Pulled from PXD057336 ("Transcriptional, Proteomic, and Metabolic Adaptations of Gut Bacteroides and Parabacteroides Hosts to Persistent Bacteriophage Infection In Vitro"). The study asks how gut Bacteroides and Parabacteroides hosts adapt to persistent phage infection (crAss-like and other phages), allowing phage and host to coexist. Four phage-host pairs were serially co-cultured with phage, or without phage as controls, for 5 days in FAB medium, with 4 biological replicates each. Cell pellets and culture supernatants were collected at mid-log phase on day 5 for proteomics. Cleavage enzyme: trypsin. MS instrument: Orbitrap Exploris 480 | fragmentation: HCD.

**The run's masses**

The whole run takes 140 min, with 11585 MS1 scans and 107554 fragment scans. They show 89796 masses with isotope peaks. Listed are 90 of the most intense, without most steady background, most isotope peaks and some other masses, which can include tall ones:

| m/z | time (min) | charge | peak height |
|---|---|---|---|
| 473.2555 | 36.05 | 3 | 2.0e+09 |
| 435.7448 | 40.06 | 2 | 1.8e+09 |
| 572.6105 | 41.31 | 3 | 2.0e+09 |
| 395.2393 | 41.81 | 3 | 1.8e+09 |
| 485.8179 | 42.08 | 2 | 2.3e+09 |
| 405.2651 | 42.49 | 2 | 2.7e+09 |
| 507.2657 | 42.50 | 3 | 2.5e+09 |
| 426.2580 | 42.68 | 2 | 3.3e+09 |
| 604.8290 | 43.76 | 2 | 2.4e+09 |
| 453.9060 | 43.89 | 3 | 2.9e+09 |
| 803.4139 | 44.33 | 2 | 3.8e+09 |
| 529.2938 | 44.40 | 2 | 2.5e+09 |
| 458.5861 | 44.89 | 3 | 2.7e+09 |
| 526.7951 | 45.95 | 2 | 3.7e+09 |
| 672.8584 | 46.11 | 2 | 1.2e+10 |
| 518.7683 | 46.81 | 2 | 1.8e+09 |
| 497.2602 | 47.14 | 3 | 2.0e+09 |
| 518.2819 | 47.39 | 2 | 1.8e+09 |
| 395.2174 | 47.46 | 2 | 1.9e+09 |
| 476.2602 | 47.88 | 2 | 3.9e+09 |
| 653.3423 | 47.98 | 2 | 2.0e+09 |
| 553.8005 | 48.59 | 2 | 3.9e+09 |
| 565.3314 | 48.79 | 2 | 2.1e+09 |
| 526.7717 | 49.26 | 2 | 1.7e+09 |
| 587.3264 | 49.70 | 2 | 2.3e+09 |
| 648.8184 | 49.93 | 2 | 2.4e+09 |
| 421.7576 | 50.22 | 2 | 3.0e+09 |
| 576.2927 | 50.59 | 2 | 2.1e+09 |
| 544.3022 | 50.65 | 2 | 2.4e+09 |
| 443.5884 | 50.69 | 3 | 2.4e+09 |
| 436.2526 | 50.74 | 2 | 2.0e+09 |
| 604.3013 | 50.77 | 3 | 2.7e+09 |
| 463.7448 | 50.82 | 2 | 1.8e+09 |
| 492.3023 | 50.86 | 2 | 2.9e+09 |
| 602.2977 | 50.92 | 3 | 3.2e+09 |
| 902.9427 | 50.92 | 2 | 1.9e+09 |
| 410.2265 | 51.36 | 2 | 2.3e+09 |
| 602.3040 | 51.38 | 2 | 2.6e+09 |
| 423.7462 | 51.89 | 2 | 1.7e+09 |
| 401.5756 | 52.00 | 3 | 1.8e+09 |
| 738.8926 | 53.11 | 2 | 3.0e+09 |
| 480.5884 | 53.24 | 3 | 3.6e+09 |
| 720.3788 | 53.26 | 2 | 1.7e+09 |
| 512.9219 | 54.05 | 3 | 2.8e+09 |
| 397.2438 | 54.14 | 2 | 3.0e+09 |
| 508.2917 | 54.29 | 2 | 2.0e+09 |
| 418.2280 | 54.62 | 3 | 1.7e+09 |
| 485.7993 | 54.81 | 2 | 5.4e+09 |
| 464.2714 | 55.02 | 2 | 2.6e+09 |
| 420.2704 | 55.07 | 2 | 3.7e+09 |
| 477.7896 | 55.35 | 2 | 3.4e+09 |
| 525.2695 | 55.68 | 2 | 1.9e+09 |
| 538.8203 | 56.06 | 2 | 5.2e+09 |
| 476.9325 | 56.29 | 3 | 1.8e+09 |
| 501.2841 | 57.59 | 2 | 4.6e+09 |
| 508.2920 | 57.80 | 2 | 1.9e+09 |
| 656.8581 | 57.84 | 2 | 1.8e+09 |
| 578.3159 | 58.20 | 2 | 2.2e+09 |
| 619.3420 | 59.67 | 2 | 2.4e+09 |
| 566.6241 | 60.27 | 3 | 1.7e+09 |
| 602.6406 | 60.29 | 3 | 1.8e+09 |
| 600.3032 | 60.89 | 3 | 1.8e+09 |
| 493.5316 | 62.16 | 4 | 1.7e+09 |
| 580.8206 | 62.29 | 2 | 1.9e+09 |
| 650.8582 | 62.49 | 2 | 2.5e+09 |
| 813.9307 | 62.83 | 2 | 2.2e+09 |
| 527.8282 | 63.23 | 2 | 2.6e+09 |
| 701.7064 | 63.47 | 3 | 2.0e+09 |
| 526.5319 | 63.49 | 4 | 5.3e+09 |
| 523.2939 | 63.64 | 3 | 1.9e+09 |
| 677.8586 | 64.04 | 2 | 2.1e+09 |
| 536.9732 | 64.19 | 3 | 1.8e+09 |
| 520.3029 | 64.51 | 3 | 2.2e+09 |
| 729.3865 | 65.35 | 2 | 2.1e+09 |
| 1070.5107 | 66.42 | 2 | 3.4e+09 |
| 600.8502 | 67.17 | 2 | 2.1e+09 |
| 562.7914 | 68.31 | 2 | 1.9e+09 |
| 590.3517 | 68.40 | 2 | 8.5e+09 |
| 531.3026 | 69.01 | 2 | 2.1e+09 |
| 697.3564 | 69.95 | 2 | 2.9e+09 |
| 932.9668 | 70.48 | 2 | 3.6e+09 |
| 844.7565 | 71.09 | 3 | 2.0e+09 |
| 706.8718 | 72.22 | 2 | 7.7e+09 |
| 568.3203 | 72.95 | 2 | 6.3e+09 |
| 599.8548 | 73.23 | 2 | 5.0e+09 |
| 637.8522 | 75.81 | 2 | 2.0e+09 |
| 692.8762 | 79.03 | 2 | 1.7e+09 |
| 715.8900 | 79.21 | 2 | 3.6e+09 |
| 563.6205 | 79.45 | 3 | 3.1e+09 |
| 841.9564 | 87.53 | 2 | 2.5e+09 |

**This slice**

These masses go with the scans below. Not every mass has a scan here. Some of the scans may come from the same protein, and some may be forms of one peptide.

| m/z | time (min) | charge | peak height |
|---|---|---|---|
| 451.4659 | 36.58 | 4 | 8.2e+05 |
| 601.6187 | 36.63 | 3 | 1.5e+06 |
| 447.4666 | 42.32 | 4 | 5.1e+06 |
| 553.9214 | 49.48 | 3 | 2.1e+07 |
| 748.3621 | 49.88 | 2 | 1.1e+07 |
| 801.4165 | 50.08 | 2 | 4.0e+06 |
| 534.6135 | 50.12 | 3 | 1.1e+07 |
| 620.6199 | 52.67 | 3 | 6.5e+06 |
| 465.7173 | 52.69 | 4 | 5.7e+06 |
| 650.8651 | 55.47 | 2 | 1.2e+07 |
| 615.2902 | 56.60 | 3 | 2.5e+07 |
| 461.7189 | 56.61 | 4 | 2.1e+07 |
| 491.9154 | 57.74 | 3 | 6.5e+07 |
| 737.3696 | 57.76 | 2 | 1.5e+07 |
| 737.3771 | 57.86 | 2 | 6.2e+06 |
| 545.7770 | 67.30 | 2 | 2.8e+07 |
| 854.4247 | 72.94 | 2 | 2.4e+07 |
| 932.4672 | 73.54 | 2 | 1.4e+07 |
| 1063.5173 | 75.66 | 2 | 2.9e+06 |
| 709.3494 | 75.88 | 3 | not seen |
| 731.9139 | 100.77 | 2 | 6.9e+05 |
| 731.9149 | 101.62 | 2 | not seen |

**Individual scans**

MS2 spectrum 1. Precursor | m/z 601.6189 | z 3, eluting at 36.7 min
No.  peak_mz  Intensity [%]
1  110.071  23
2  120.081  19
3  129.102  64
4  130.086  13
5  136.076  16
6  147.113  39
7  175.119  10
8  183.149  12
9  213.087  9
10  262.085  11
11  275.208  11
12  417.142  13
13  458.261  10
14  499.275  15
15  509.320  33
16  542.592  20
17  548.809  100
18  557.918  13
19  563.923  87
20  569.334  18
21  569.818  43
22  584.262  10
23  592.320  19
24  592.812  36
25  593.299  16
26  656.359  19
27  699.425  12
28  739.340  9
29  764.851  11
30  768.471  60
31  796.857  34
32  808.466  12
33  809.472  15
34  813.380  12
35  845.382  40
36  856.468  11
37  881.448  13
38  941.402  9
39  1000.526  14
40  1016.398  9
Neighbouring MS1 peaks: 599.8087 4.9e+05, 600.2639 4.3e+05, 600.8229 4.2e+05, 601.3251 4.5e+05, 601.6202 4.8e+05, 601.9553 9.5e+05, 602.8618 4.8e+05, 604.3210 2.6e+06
Peak labels: 563.923 y15(3+), 129.102 y1-18, 845.382 y15(2+), 147.113 y1, 592.812 y11-18(2+), 796.857 y14(2+), 509.320 y4, 110.071 imm. H, 656.359 y5, 593.299 y11-17(2+), 1000.526 y9, 130.086 y1-17, 813.380 y15-64(2+), 183.149 a2, 275.208 y2, 856.468 y7, 739.340 y13(2+), 1016.398 b10-18
Rank 1: LPDDC[+57.0215]TTGSSIM[+15.9949]PHKK
Probability correct: 0.99
Protein: Argininosuccinate lyase (HMPREF2531_04438, A0A139KUG5, Bacteroides intestinalis)

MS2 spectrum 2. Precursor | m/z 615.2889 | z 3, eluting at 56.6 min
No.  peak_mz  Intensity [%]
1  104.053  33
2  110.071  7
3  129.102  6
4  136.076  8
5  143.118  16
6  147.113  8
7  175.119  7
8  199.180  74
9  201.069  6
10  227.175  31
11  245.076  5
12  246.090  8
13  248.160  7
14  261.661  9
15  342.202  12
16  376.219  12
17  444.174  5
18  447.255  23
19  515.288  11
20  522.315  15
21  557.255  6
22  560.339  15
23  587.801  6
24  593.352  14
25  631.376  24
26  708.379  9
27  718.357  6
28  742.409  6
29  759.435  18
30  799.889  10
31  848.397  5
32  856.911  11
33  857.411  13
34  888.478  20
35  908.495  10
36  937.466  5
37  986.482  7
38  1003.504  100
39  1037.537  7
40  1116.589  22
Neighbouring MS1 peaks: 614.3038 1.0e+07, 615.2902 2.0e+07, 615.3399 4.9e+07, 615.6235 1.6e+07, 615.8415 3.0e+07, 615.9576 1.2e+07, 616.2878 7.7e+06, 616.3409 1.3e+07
Peak labels: 104.053 imm. M, 522.315 y4, 593.352 y5, 857.411 y14(2+)+i, 856.911 y14(2+), 799.889 y13(2+), 908.495 y8, 708.379 y6, 261.661 y4(2+), 136.076 imm. Y, 246.090 b2, 110.071 imm. H, 1037.537 y9, 175.119 y1, 718.357 y12(2+), 587.801 y10(2+), 848.397 y14-17(2+)
Rank 1: MNYNFHESLDAPIHR
Probability correct: 0.99
Protein: Cupin fold metalloprotein, WbuC family (DWZ95_10225, A0A415N9C6, Bacteroides intestinalis)
Probable second peptide in the scan: ILDEQAIAGATK [z=2] - 147.113 y1, 227.175 b2, 248.160 y2, 342.202 b3, 376.219 y4, 447.255 y5, 560.339 y6, 631.376 y7, 759.435 y8, 888.478 y9, 1003.504 y10, 1116.589 y11

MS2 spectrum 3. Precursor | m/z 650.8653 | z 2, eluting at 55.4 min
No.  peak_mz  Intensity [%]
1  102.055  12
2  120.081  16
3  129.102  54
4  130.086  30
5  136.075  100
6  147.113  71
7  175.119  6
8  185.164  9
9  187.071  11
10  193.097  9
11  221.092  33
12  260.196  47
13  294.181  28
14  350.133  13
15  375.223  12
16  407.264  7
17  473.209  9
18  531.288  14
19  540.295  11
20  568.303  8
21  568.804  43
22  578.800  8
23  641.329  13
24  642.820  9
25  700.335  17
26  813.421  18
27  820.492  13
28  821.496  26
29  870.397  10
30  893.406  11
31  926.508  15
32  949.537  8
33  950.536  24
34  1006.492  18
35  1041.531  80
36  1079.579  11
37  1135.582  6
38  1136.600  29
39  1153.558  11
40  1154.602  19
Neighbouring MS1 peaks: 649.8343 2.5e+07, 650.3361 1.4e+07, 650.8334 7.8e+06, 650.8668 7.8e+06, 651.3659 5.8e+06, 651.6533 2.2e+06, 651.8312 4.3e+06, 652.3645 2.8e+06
Peak labels: 1041.531 b9, 147.113 y1, 129.102 y1-18, 260.196 y2, 568.804 b10-18(2+), 130.086 y1-17, 1136.600 b10-18, 1154.602 b10, 813.421 b7, 700.335 b6, 926.508 b8, 375.223 y3, 473.209 b4
Rank 1: SRNDQVLLDLK
Probability correct: 0.99
Protein: Argininosuccinate lyase (HMPREF2531_04438, A0A139KUG5, Bacteroides intestinalis)
Probable second peptide in the scan: YGEEGDKLLFK [z=2] - 221.092 b2, 294.181 y2, 350.133 b3, 407.264 y3, 820.492 y7, 949.537 y8

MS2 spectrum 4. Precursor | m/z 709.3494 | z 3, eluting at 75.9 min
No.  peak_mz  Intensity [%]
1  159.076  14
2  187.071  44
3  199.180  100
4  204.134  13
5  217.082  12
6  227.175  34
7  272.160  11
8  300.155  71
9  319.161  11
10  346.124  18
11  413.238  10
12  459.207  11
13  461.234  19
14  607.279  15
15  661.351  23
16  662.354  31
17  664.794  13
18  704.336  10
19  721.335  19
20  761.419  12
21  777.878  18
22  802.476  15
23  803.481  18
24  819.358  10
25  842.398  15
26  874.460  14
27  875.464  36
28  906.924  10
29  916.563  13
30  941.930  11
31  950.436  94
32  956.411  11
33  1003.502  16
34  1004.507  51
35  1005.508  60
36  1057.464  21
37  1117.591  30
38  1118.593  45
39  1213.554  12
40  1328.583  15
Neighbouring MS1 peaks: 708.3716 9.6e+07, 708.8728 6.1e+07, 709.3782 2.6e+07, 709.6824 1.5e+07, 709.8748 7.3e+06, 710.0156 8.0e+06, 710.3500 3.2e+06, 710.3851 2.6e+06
Peak labels: 199.180 a2, 950.436 y17(2+), 227.175 b2, 1057.464 y9, 721.335 y13(2+), 346.124 int(SEE), 777.878 y14(2+), 842.398 y15(2+), 1328.583 y12, 607.279 y11(2+), 664.794 y12(2+), 217.082 int(SE), 1213.554 y11, 956.411 y8, 941.930 y17-17(2+), 459.207 int(ISEE), 906.924 y16(2+), 704.336 y6, 819.358 y7
Rank 1: LISEELLDGVTHDAQENSR
Probability correct: 0.99
Protein: Cupin fold metalloprotein, WbuC family (DWZ95_10225, A0A415N9C6, Bacteroides intestinalis)
Probable second peptide in the scan: DALLENVTVAADGK [z=2] - 187.071 b2, 204.134 y2, 300.155 b3, 319.161 y3, 413.238 b4, 461.234 y5, 661.351 y7, 874.460 y9, 1003.502 y10

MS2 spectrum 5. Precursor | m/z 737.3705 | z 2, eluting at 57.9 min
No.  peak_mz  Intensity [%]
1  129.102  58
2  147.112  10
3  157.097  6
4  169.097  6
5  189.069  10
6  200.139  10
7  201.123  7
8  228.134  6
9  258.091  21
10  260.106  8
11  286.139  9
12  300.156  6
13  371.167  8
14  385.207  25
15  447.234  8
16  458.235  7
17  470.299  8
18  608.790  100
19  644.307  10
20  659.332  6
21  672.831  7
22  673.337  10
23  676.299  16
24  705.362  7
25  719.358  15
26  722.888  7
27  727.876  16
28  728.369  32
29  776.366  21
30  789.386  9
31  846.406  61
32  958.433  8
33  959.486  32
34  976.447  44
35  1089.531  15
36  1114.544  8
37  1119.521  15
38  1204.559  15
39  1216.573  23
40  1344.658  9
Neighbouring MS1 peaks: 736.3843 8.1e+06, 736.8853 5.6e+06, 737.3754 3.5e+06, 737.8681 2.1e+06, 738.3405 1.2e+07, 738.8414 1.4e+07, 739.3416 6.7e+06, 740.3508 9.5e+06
Peak labels: 129.102 a2, 976.447 y9, 728.369 precursor-18(2+), 385.207 b4, 776.366 y7, 1204.559 y11, 1089.531 y10, 147.112 y1, 286.139 int(GLD), 958.433 y9-18, 458.235 y4, 157.097 b2
Rank 1: VGLDIEAGNFSHSK
Probability correct: 0.99
Protein: Argininosuccinate lyase (HMPREF2531_04438, A0A139KUG5, Bacteroides intestinalis)
Probable second peptide in the scan: MGAPC[+57.0215]IGINDSGGAR [z=2] - 189.069 b2, 260.106 b3, 447.234 y5, 676.299 y7, 789.386 y8, 846.406 y9, 959.486 y10, 1119.521 y11, 1216.573 y12

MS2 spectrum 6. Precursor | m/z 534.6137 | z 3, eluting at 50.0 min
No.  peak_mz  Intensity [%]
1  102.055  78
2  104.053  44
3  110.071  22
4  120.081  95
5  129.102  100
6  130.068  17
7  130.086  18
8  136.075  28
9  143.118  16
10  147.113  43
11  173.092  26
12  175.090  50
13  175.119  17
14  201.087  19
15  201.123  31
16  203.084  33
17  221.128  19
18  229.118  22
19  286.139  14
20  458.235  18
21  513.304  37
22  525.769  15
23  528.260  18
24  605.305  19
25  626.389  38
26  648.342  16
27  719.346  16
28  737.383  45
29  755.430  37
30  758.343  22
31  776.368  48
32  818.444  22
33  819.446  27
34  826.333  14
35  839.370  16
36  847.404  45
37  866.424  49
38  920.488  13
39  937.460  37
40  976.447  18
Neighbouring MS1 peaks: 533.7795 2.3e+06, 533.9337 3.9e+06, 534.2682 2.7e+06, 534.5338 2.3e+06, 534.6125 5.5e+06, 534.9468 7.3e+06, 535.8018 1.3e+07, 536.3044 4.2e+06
Against scan 5, the neutral mass is about 128.09 Da heavier. The peaks in common include scan 5's y1, y4, y7 and y9. Moved by the same mass: that scan's b4 to 513.304 (b5 here).
Peak labels: 129.102 y1-18, 120.081 imm. F, 102.055 imm. E, 776.368 y7, 847.404 y8, 147.113 y1, 626.389 b6, 513.304 b5, 755.430 b7, 201.123 int(LD-28), 173.092 int(EA-28), 229.118 int(LD), 110.071 imm. H, 605.305 y5, 201.087 int(EA), 458.235 y4, 130.086 y1-17, 976.447 y9, 719.346 y6, 286.139 int(GLD)
Rank 1: KVGLDIEAGNFSHSK
Probability correct: 0.99
Protein: Argininosuccinate lyase (HMPREF2531_04438, A0A139KUG5, Bacteroides intestinalis)

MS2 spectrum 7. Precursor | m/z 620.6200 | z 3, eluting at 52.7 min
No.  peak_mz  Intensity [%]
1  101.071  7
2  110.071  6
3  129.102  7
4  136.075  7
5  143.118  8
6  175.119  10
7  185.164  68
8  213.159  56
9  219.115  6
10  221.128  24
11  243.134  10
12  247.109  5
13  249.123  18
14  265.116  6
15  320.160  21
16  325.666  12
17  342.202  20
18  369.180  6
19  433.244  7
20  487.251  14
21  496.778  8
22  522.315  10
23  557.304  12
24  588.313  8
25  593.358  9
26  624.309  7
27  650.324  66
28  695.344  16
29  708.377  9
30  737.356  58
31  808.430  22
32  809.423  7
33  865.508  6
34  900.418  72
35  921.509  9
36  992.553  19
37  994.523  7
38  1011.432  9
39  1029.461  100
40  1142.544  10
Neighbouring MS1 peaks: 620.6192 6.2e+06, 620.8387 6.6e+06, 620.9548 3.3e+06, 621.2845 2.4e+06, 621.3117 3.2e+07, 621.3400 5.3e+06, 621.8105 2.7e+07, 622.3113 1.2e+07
Compared with scan 2, the neutral mass is about 15.99 Da heavier. The peaks in common include scan 2's y1, y4, y5 and y6.
Peak labels: 522.315 y4, 175.119 y1, 708.377 y6, 593.358 y5, 136.075 imm. Y, 110.071 imm. H
Rank 1: M[+15.9949]NYNFHESLDAPIHR
Probability correct: 0.90
Protein: Cupin fold metalloprotein, WbuC family (DWZ95_10225, A0A415N9C6, Bacteroides intestinalis)
Probable second peptide in the scan: TFAIIAHPDAGK [z=2] - 249.123 b2, 320.160 b3, 433.244 b4, 487.251 y5, 624.309 y6, 695.344 y7, 808.430 y8, 921.509 y9, 992.553 y10

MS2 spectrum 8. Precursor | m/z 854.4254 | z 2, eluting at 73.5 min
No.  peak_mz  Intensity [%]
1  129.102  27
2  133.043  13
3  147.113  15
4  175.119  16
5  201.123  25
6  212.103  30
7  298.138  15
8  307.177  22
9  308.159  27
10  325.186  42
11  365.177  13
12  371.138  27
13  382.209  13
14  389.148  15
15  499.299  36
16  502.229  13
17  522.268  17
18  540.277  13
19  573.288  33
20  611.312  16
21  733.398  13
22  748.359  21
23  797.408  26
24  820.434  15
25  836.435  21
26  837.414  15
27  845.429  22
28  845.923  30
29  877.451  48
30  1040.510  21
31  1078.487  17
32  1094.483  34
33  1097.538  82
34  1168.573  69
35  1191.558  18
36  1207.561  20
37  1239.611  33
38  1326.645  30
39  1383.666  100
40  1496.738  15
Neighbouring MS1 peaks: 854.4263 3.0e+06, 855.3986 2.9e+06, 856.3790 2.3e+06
Peak labels: 1383.666 y14, 1097.538 y10, 1168.573 y11, 877.451 y8, 325.186 b3, 499.299 y4, 1239.611 y12, 212.103 b2, 1326.645 y13, 308.159 b3-17, 797.408 y16(2+), 307.177 b3-18, 1040.510 y9, 522.268 b6-18, 175.119 y1, 611.312 b7, 1496.738 y15, 820.434 y7, 540.277 b6, 382.209 b4, 733.398 y6
Rank 1: NPLGSAAGYGSSFPLNR
Probability correct: 0.99
Protein: Argininosuccinate lyase (HMPREF2531_04438, A0A139KUG5, Bacteroides intestinalis)
Probable second peptide in the scan: EVC[+57.0215]LLNQENIM[+15.9949]DSK [z=2] - 147.113 y1, 389.148 b3, 502.229 b4, 1094.483 y9, 1207.561 y10

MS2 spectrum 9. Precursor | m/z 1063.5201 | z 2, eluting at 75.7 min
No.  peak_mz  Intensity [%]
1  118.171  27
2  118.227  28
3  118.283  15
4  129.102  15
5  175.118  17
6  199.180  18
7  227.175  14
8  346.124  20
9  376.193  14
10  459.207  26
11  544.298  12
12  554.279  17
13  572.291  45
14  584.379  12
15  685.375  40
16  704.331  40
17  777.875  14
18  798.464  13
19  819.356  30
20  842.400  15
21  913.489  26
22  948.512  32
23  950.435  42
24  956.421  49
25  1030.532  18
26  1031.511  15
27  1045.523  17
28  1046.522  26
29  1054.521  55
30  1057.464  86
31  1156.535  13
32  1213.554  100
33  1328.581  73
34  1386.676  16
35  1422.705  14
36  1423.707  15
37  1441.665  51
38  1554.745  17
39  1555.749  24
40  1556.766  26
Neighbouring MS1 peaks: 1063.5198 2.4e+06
The same neutral mass as scan 4, at another charge and at about the same time. The peaks in common include scan 4's y7, y8, y9, y11, y12, y14(2+), y15(2+) and y17(2+).
Peak labels: 1213.554 y11, 1057.464 y9, 1328.581 y12, 1054.521 precursor-18(2+), 1441.665 y13, 956.421 y8, 572.291 b5, 950.435 y17(2+), 704.331 y6, 685.375 b6, 819.356 y7, 459.207 int(ISEE), 913.489 b8, 1555.749 y14+i, 346.124 int(SEE), 199.180 a2, 175.118 y1, 1554.745 y14, 554.279 b5-18, 842.400 y15(2+), 1423.707 b13+i, 777.875 y14(2+), 1422.705 b13, 376.193 y3, 227.175 b2, 1156.535 y10, 798.464 b7, 544.298 a5
Rank 1: LISEELLDGVTHDAQENSR
Probability correct: 0.99
Protein: Cupin fold metalloprotein, WbuC family (DWZ95_10225, A0A415N9C6, Bacteroides intestinalis)

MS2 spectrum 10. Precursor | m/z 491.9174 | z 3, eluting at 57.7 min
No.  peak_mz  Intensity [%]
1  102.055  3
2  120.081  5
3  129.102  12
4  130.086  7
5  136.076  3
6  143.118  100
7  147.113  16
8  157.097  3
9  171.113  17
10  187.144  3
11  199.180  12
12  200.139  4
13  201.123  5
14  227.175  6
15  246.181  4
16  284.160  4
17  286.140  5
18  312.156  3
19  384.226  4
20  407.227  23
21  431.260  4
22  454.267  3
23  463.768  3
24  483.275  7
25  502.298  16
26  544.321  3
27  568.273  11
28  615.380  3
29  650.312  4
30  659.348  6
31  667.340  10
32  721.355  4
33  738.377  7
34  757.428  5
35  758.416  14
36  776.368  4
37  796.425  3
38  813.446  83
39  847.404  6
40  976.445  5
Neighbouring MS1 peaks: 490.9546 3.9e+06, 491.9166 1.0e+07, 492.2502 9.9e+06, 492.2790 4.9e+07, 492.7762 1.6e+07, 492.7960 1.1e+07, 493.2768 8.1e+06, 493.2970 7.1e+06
Same neutral mass as scan 5, in a different charge state and at about the same time. The peaks in common include scan 5's b2, y1, y7 and y9.
Peak labels: 147.113 y1, 129.102 a2, 130.086 y1-17, 847.404 y8, 120.081 imm. F, 976.445 y9, 776.368 y7, 102.055 imm. E, 157.097 b2
Rank 1: VGLDIEAGNFSHSK
Probability correct: 0.90
Protein: Argininosuccinate lyase (HMPREF2531_04438, A0A139KUG5, Bacteroides intestinalis)

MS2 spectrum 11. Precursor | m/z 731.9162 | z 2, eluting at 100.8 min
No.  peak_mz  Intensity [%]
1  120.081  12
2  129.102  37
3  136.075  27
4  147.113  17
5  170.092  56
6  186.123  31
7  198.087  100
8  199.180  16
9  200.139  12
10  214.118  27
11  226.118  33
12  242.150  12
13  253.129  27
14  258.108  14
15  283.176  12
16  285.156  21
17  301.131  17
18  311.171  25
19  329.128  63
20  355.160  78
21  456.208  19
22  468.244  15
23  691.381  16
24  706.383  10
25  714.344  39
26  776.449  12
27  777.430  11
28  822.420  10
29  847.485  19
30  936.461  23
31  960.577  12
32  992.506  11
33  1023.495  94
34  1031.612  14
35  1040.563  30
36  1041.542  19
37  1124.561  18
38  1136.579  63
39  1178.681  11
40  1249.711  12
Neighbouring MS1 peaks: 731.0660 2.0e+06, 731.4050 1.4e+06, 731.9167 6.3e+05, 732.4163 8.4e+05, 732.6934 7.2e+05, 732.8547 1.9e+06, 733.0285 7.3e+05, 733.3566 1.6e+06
Peak labels: 129.102 y1-18, 186.123 a2, 214.118 b2, 285.156 b3, 847.485 y9, 147.113 y1, 1031.612 y11, 1249.711 y13, 960.577 y10, 776.449 y8, 120.081 imm. F, 1178.681 y12
Rank 1: NVAFALASIAGTISK
Probability correct: 0.99
Protein: Argininosuccinate lyase (HMPREF2531_04438, A0A139KUG5, Bacteroides intestinalis)

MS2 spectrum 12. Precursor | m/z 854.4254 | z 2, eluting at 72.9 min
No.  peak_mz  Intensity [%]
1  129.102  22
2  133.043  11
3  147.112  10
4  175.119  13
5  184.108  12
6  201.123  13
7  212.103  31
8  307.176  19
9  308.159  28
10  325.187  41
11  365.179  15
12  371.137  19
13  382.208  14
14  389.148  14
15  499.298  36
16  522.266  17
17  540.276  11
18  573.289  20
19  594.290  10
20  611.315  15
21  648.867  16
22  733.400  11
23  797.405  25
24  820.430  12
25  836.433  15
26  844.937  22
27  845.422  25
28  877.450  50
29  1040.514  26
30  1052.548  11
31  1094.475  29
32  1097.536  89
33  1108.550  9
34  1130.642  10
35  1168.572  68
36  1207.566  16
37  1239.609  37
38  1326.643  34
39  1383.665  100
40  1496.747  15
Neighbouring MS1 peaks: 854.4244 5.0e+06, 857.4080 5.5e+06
The same precursor as scan 8. The peaks in common include that scan's y9, y10, y11, y12, y13, y14, y15 and y16(2+).
Peak labels: 1383.665 y14, 1097.536 y10, 1168.572 y11, 877.450 y8, 325.187 b3, 1239.609 y12, 499.298 y4, 1326.643 y13, 212.103 b2, 308.159 b3-17, 1040.514 y9, 797.405 y16(2+), 845.422 precursor-18(2+), 307.176 b3-18, 522.266 b6-18, 1496.747 y15, 611.315 b7, 365.179 b4-17, 382.208 b4, 175.119 y1, 184.108 a2, 820.430 y7, 733.400 y6, 540.276 b6, 594.290 b7-17
Rank 1: NPLGSAAGYGSSFPLNR
Probability correct: 0.99
Protein: Argininosuccinate lyase (HMPREF2531_04438, A0A139KUG5, Bacteroides intestinalis)

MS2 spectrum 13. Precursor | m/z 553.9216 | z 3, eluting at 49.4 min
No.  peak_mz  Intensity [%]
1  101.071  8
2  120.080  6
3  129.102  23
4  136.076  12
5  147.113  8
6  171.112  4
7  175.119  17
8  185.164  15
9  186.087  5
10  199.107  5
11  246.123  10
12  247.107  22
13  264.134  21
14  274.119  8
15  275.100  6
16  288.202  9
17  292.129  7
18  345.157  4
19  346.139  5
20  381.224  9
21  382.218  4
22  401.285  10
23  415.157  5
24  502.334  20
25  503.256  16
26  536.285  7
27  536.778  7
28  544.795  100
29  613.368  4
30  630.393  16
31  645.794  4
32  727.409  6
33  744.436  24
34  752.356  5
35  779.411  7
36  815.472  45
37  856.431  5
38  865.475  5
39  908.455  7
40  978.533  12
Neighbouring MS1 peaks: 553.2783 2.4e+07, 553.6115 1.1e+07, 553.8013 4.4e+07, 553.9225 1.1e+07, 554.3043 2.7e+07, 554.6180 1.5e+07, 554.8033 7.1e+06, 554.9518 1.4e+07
Peak labels: 129.102 y1-18, 381.224 y3, 147.113 y1, 856.431 y8
Rank 1: LPDDC[+57.0215]TTGSSIMPHK as its M+1 isotope
Probability correct: 0.60
Protein: Argininosuccinate lyase (HMPREF2531_04438, A0A139KUG5, Bacteroides intestinalis), if the peptide is right

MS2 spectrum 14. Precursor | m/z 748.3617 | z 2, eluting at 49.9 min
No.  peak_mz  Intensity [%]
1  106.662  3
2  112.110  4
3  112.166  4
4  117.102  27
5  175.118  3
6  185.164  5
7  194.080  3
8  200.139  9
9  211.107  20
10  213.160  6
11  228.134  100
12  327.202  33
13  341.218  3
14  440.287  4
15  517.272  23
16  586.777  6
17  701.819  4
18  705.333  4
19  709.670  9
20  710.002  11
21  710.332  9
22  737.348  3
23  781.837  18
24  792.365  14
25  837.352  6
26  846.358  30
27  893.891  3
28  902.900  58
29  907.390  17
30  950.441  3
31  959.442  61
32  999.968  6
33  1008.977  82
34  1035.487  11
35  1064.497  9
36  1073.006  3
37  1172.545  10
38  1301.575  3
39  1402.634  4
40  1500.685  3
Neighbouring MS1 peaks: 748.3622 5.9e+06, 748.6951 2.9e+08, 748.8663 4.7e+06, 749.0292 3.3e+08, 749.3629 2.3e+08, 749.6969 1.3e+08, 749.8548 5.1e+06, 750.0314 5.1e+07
Peak labels: no assignments
Rank 1: no peptide assigned
Part of the spectrum fits: VQVILEC[+57.0215]TEHKDSGMPGTSR [z=3] - 175.118 y1, 228.134 b2, 327.202 b3, 440.287 b4, 517.272 y5, 705.333 y7, 792.365 y8, 907.390 y9, 1035.487 y10, 1172.545 y11, 1402.634 y13

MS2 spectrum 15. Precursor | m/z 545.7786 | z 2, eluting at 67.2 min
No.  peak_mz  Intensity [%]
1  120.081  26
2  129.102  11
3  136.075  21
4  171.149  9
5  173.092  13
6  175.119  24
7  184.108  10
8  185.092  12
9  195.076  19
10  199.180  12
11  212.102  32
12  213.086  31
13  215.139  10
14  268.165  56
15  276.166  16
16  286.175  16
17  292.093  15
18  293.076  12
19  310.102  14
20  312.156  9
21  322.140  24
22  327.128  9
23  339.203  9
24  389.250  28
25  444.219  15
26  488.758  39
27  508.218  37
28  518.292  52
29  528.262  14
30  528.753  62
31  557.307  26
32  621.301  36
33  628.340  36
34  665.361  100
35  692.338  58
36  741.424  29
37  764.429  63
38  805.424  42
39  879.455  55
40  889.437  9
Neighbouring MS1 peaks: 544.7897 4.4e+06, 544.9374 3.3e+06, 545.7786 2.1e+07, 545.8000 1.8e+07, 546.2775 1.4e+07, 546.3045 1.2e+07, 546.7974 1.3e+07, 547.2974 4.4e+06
Peak labels: 665.361 y5, 764.429 y6, 879.455 y7, 518.292 y4, 488.758 y8(2+), 212.102 b2, 213.086 int(PD), 389.250 y3, 120.081 imm. F, 175.119 y1, 195.076 b2-17, 276.166 y2, 310.102 b3-17, 185.092 int(PD-28), 215.139 int(LT), 184.108 a2, 327.128 b3, 312.156 int(PDV)
Rank 1: NPDVFELTR
Probability correct: 0.99
Protein: Argininosuccinate lyase (HMPREF2531_04438, A0A139KUG5, Bacteroides intestinalis)
Probable second peptide in the scan: ATILALGEM[+15.9949]R [z=2] - 173.092 b2, 286.175 b3, 508.218 y4, 621.301 y5, 692.338 y6, 805.424 y7

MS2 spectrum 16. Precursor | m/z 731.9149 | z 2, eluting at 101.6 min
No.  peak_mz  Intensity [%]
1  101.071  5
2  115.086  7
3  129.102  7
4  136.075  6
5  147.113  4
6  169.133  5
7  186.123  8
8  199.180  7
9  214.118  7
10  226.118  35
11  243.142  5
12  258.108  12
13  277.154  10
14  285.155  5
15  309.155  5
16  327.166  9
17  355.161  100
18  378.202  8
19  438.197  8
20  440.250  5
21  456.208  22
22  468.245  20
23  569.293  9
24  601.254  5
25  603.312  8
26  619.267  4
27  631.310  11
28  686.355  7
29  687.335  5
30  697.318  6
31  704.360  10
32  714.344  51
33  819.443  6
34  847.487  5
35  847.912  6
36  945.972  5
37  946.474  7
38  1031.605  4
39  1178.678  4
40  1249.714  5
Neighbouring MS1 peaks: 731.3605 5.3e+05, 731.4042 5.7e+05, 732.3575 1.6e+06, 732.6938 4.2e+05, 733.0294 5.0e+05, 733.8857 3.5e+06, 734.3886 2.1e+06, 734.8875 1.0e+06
The same precursor as scan 11. Recurring here: that scan's b2, b3, y1, y9, y11, y12 and y13.
Peak labels: 186.123 a2, 129.102 y1-18, 214.118 b2, 847.487 y9, 1249.714 y13, 285.155 b3, 1031.605 y11, 1178.678 y12, 147.113 y1
Rank 1: NVAFALASIAGTISK
Probability correct: 0.90
Protein: Argininosuccinate lyase (HMPREF2531_04438, A0A139KUG5, Bacteroides intestinalis)

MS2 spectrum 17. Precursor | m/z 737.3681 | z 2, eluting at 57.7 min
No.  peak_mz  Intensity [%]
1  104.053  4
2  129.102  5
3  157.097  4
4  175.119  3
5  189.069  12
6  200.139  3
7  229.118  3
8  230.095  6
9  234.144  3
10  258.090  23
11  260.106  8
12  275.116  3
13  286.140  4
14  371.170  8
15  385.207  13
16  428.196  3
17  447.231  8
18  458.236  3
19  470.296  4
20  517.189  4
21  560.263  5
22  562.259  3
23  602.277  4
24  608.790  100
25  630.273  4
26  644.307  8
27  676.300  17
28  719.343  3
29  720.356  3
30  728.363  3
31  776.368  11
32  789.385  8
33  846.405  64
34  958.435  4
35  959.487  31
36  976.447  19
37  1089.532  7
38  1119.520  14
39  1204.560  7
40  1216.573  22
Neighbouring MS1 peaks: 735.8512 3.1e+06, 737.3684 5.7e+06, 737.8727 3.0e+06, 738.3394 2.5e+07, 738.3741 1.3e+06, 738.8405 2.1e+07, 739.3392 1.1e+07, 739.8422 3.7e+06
The same precursor as scan 5 and at about the same time. The peaks in common include scan 5's b2, b4, y4, y7, y9, y10 and y11.
Peak labels: 976.447 y9, 385.207 b4, 776.368 y7, 1089.532 y10, 1204.560 y11, 129.102 a2, 958.435 y9-18, 157.097 b2, 728.363 precursor-18(2+), 719.343 y6, 234.144 y2, 458.236 y4
Rank 1: VGLDIEAGNFSHSK
Probability correct: 0.99
Protein: Argininosuccinate lyase (HMPREF2531_04438, A0A139KUG5, Bacteroides intestinalis)
Probable second peptide in the scan: MGAPC[+57.0215]IGINDSGGAR [z=2] - 175.119 y1, 189.069 b2, 260.106 b3, 447.231 y5, 517.189 b5, 562.259 y6, 630.273 b6, 676.300 y7, 789.385 y8, 846.405 y9, 959.487 y10, 1119.520 y11, 1216.573 y12

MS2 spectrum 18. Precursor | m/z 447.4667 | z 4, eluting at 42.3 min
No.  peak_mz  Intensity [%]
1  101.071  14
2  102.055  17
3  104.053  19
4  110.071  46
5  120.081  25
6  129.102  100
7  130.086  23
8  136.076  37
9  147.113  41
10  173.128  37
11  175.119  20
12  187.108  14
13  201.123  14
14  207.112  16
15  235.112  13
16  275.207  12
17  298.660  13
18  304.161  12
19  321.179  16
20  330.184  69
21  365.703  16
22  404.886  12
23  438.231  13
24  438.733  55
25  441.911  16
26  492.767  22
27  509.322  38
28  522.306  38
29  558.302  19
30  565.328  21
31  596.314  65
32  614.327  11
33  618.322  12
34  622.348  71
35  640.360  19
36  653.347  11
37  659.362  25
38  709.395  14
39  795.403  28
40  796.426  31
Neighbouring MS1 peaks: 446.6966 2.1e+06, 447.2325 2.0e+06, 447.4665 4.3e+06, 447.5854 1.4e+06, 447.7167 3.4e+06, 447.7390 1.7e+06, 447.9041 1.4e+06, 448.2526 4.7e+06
Against scan 1, this peptide measures about 16.00 Da lighter. Recurring here: that scan's y1, y2 and y4. Moved by the same mass: scan 1's y5 to 640.360.
Peak labels: 129.102 y1-18, 110.071 imm. H, 147.113 y1, 509.322 y4, 130.086 y1-17, 492.767 y9(2+), 104.053 imm. M, 640.360 y5, 275.207 y2
Rank 1: LPDDC[+57.0215]TTGSSIMPHKK
Probability correct: 0.90
Protein: Argininosuccinate lyase (HMPREF2531_04438, A0A139KUG5, Bacteroides intestinalis)

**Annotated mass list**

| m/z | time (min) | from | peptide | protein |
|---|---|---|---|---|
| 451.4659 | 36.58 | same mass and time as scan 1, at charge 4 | LPDDC[+57.0215]TTGSSIM[+15.9949]PHKK | Argininosuccinate lyase (A0A139KUG5) |
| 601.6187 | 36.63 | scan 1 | LPDDC[+57.0215]TTGSSIM[+15.9949]PHKK | Argininosuccinate lyase (A0A139KUG5) |
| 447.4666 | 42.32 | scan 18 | LPDDC[+57.0215]TTGSSIMPHKK | Argininosuccinate lyase (A0A139KUG5) |
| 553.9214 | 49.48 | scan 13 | LPDDC[+57.0215]TTGSSIMPHK as its M+1 isotope (uncertain) | Argininosuccinate lyase (A0A139KUG5), if the peptide is right |
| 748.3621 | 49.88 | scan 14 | not assigned | - |
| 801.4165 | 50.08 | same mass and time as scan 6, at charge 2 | KVGLDIEAGNFSHSK | Argininosuccinate lyase (A0A139KUG5) |
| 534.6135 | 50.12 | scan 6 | KVGLDIEAGNFSHSK | Argininosuccinate lyase (A0A139KUG5) |
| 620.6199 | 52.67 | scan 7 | M[+15.9949]NYNFHESLDAPIHR | Cupin fold metalloprotein, WbuC family (A0A415N9C6) |
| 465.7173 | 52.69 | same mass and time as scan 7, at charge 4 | M[+15.9949]NYNFHESLDAPIHR | Cupin fold metalloprotein, WbuC family (A0A415N9C6) |
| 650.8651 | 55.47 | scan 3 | SRNDQVLLDLK | Argininosuccinate lyase (A0A139KUG5) |
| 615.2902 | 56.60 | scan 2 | MNYNFHESLDAPIHR | Cupin fold metalloprotein, WbuC family (A0A415N9C6) |
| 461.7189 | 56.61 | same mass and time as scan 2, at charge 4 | MNYNFHESLDAPIHR | Cupin fold metalloprotein, WbuC family (A0A415N9C6) |
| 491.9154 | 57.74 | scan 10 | VGLDIEAGNFSHSK | Argininosuccinate lyase (A0A139KUG5) |
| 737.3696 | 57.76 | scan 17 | VGLDIEAGNFSHSK | Argininosuccinate lyase (A0A139KUG5) |
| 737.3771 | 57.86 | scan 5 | VGLDIEAGNFSHSK | Argininosuccinate lyase (A0A139KUG5) |
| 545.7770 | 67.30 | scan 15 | NPDVFELTR | Argininosuccinate lyase (A0A139KUG5) |
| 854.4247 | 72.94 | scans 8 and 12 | NPLGSAAGYGSSFPLNR | Argininosuccinate lyase (A0A139KUG5) |
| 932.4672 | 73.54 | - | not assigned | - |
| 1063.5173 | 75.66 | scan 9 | LISEELLDGVTHDAQENSR | Cupin fold metalloprotein, WbuC family (A0A415N9C6) |
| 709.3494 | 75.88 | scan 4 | LISEELLDGVTHDAQENSR | Cupin fold metalloprotein, WbuC family (A0A415N9C6) |
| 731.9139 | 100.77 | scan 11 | NVAFALASIAGTISK | Argininosuccinate lyase (A0A139KUG5) |
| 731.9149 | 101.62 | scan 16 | NVAFALASIAGTISK | Argininosuccinate lyase (A0A139KUG5) |

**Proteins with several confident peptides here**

- Scans 1, 3, 5, 6, 8, 10, 11, 12, 15, 16, 17 and 18: 7 peptides of Argininosuccinate lyase (HMPREF2531_04438, A0A139KUG5, Bacteroides intestinalis). These scans cover residues 109-119, 194-210, 239-253, 271-295 and 388-402 of its 446 residues. Scan 13 may belong here too.
- Scans 2, 4, 7 and 9: 2 peptides of Cupin fold metalloprotein, WbuC family (DWZ95_10225, A0A415N9C6, Bacteroides intestinalis). These scans cover residues 4-22 and 25-39 of its 153 residues.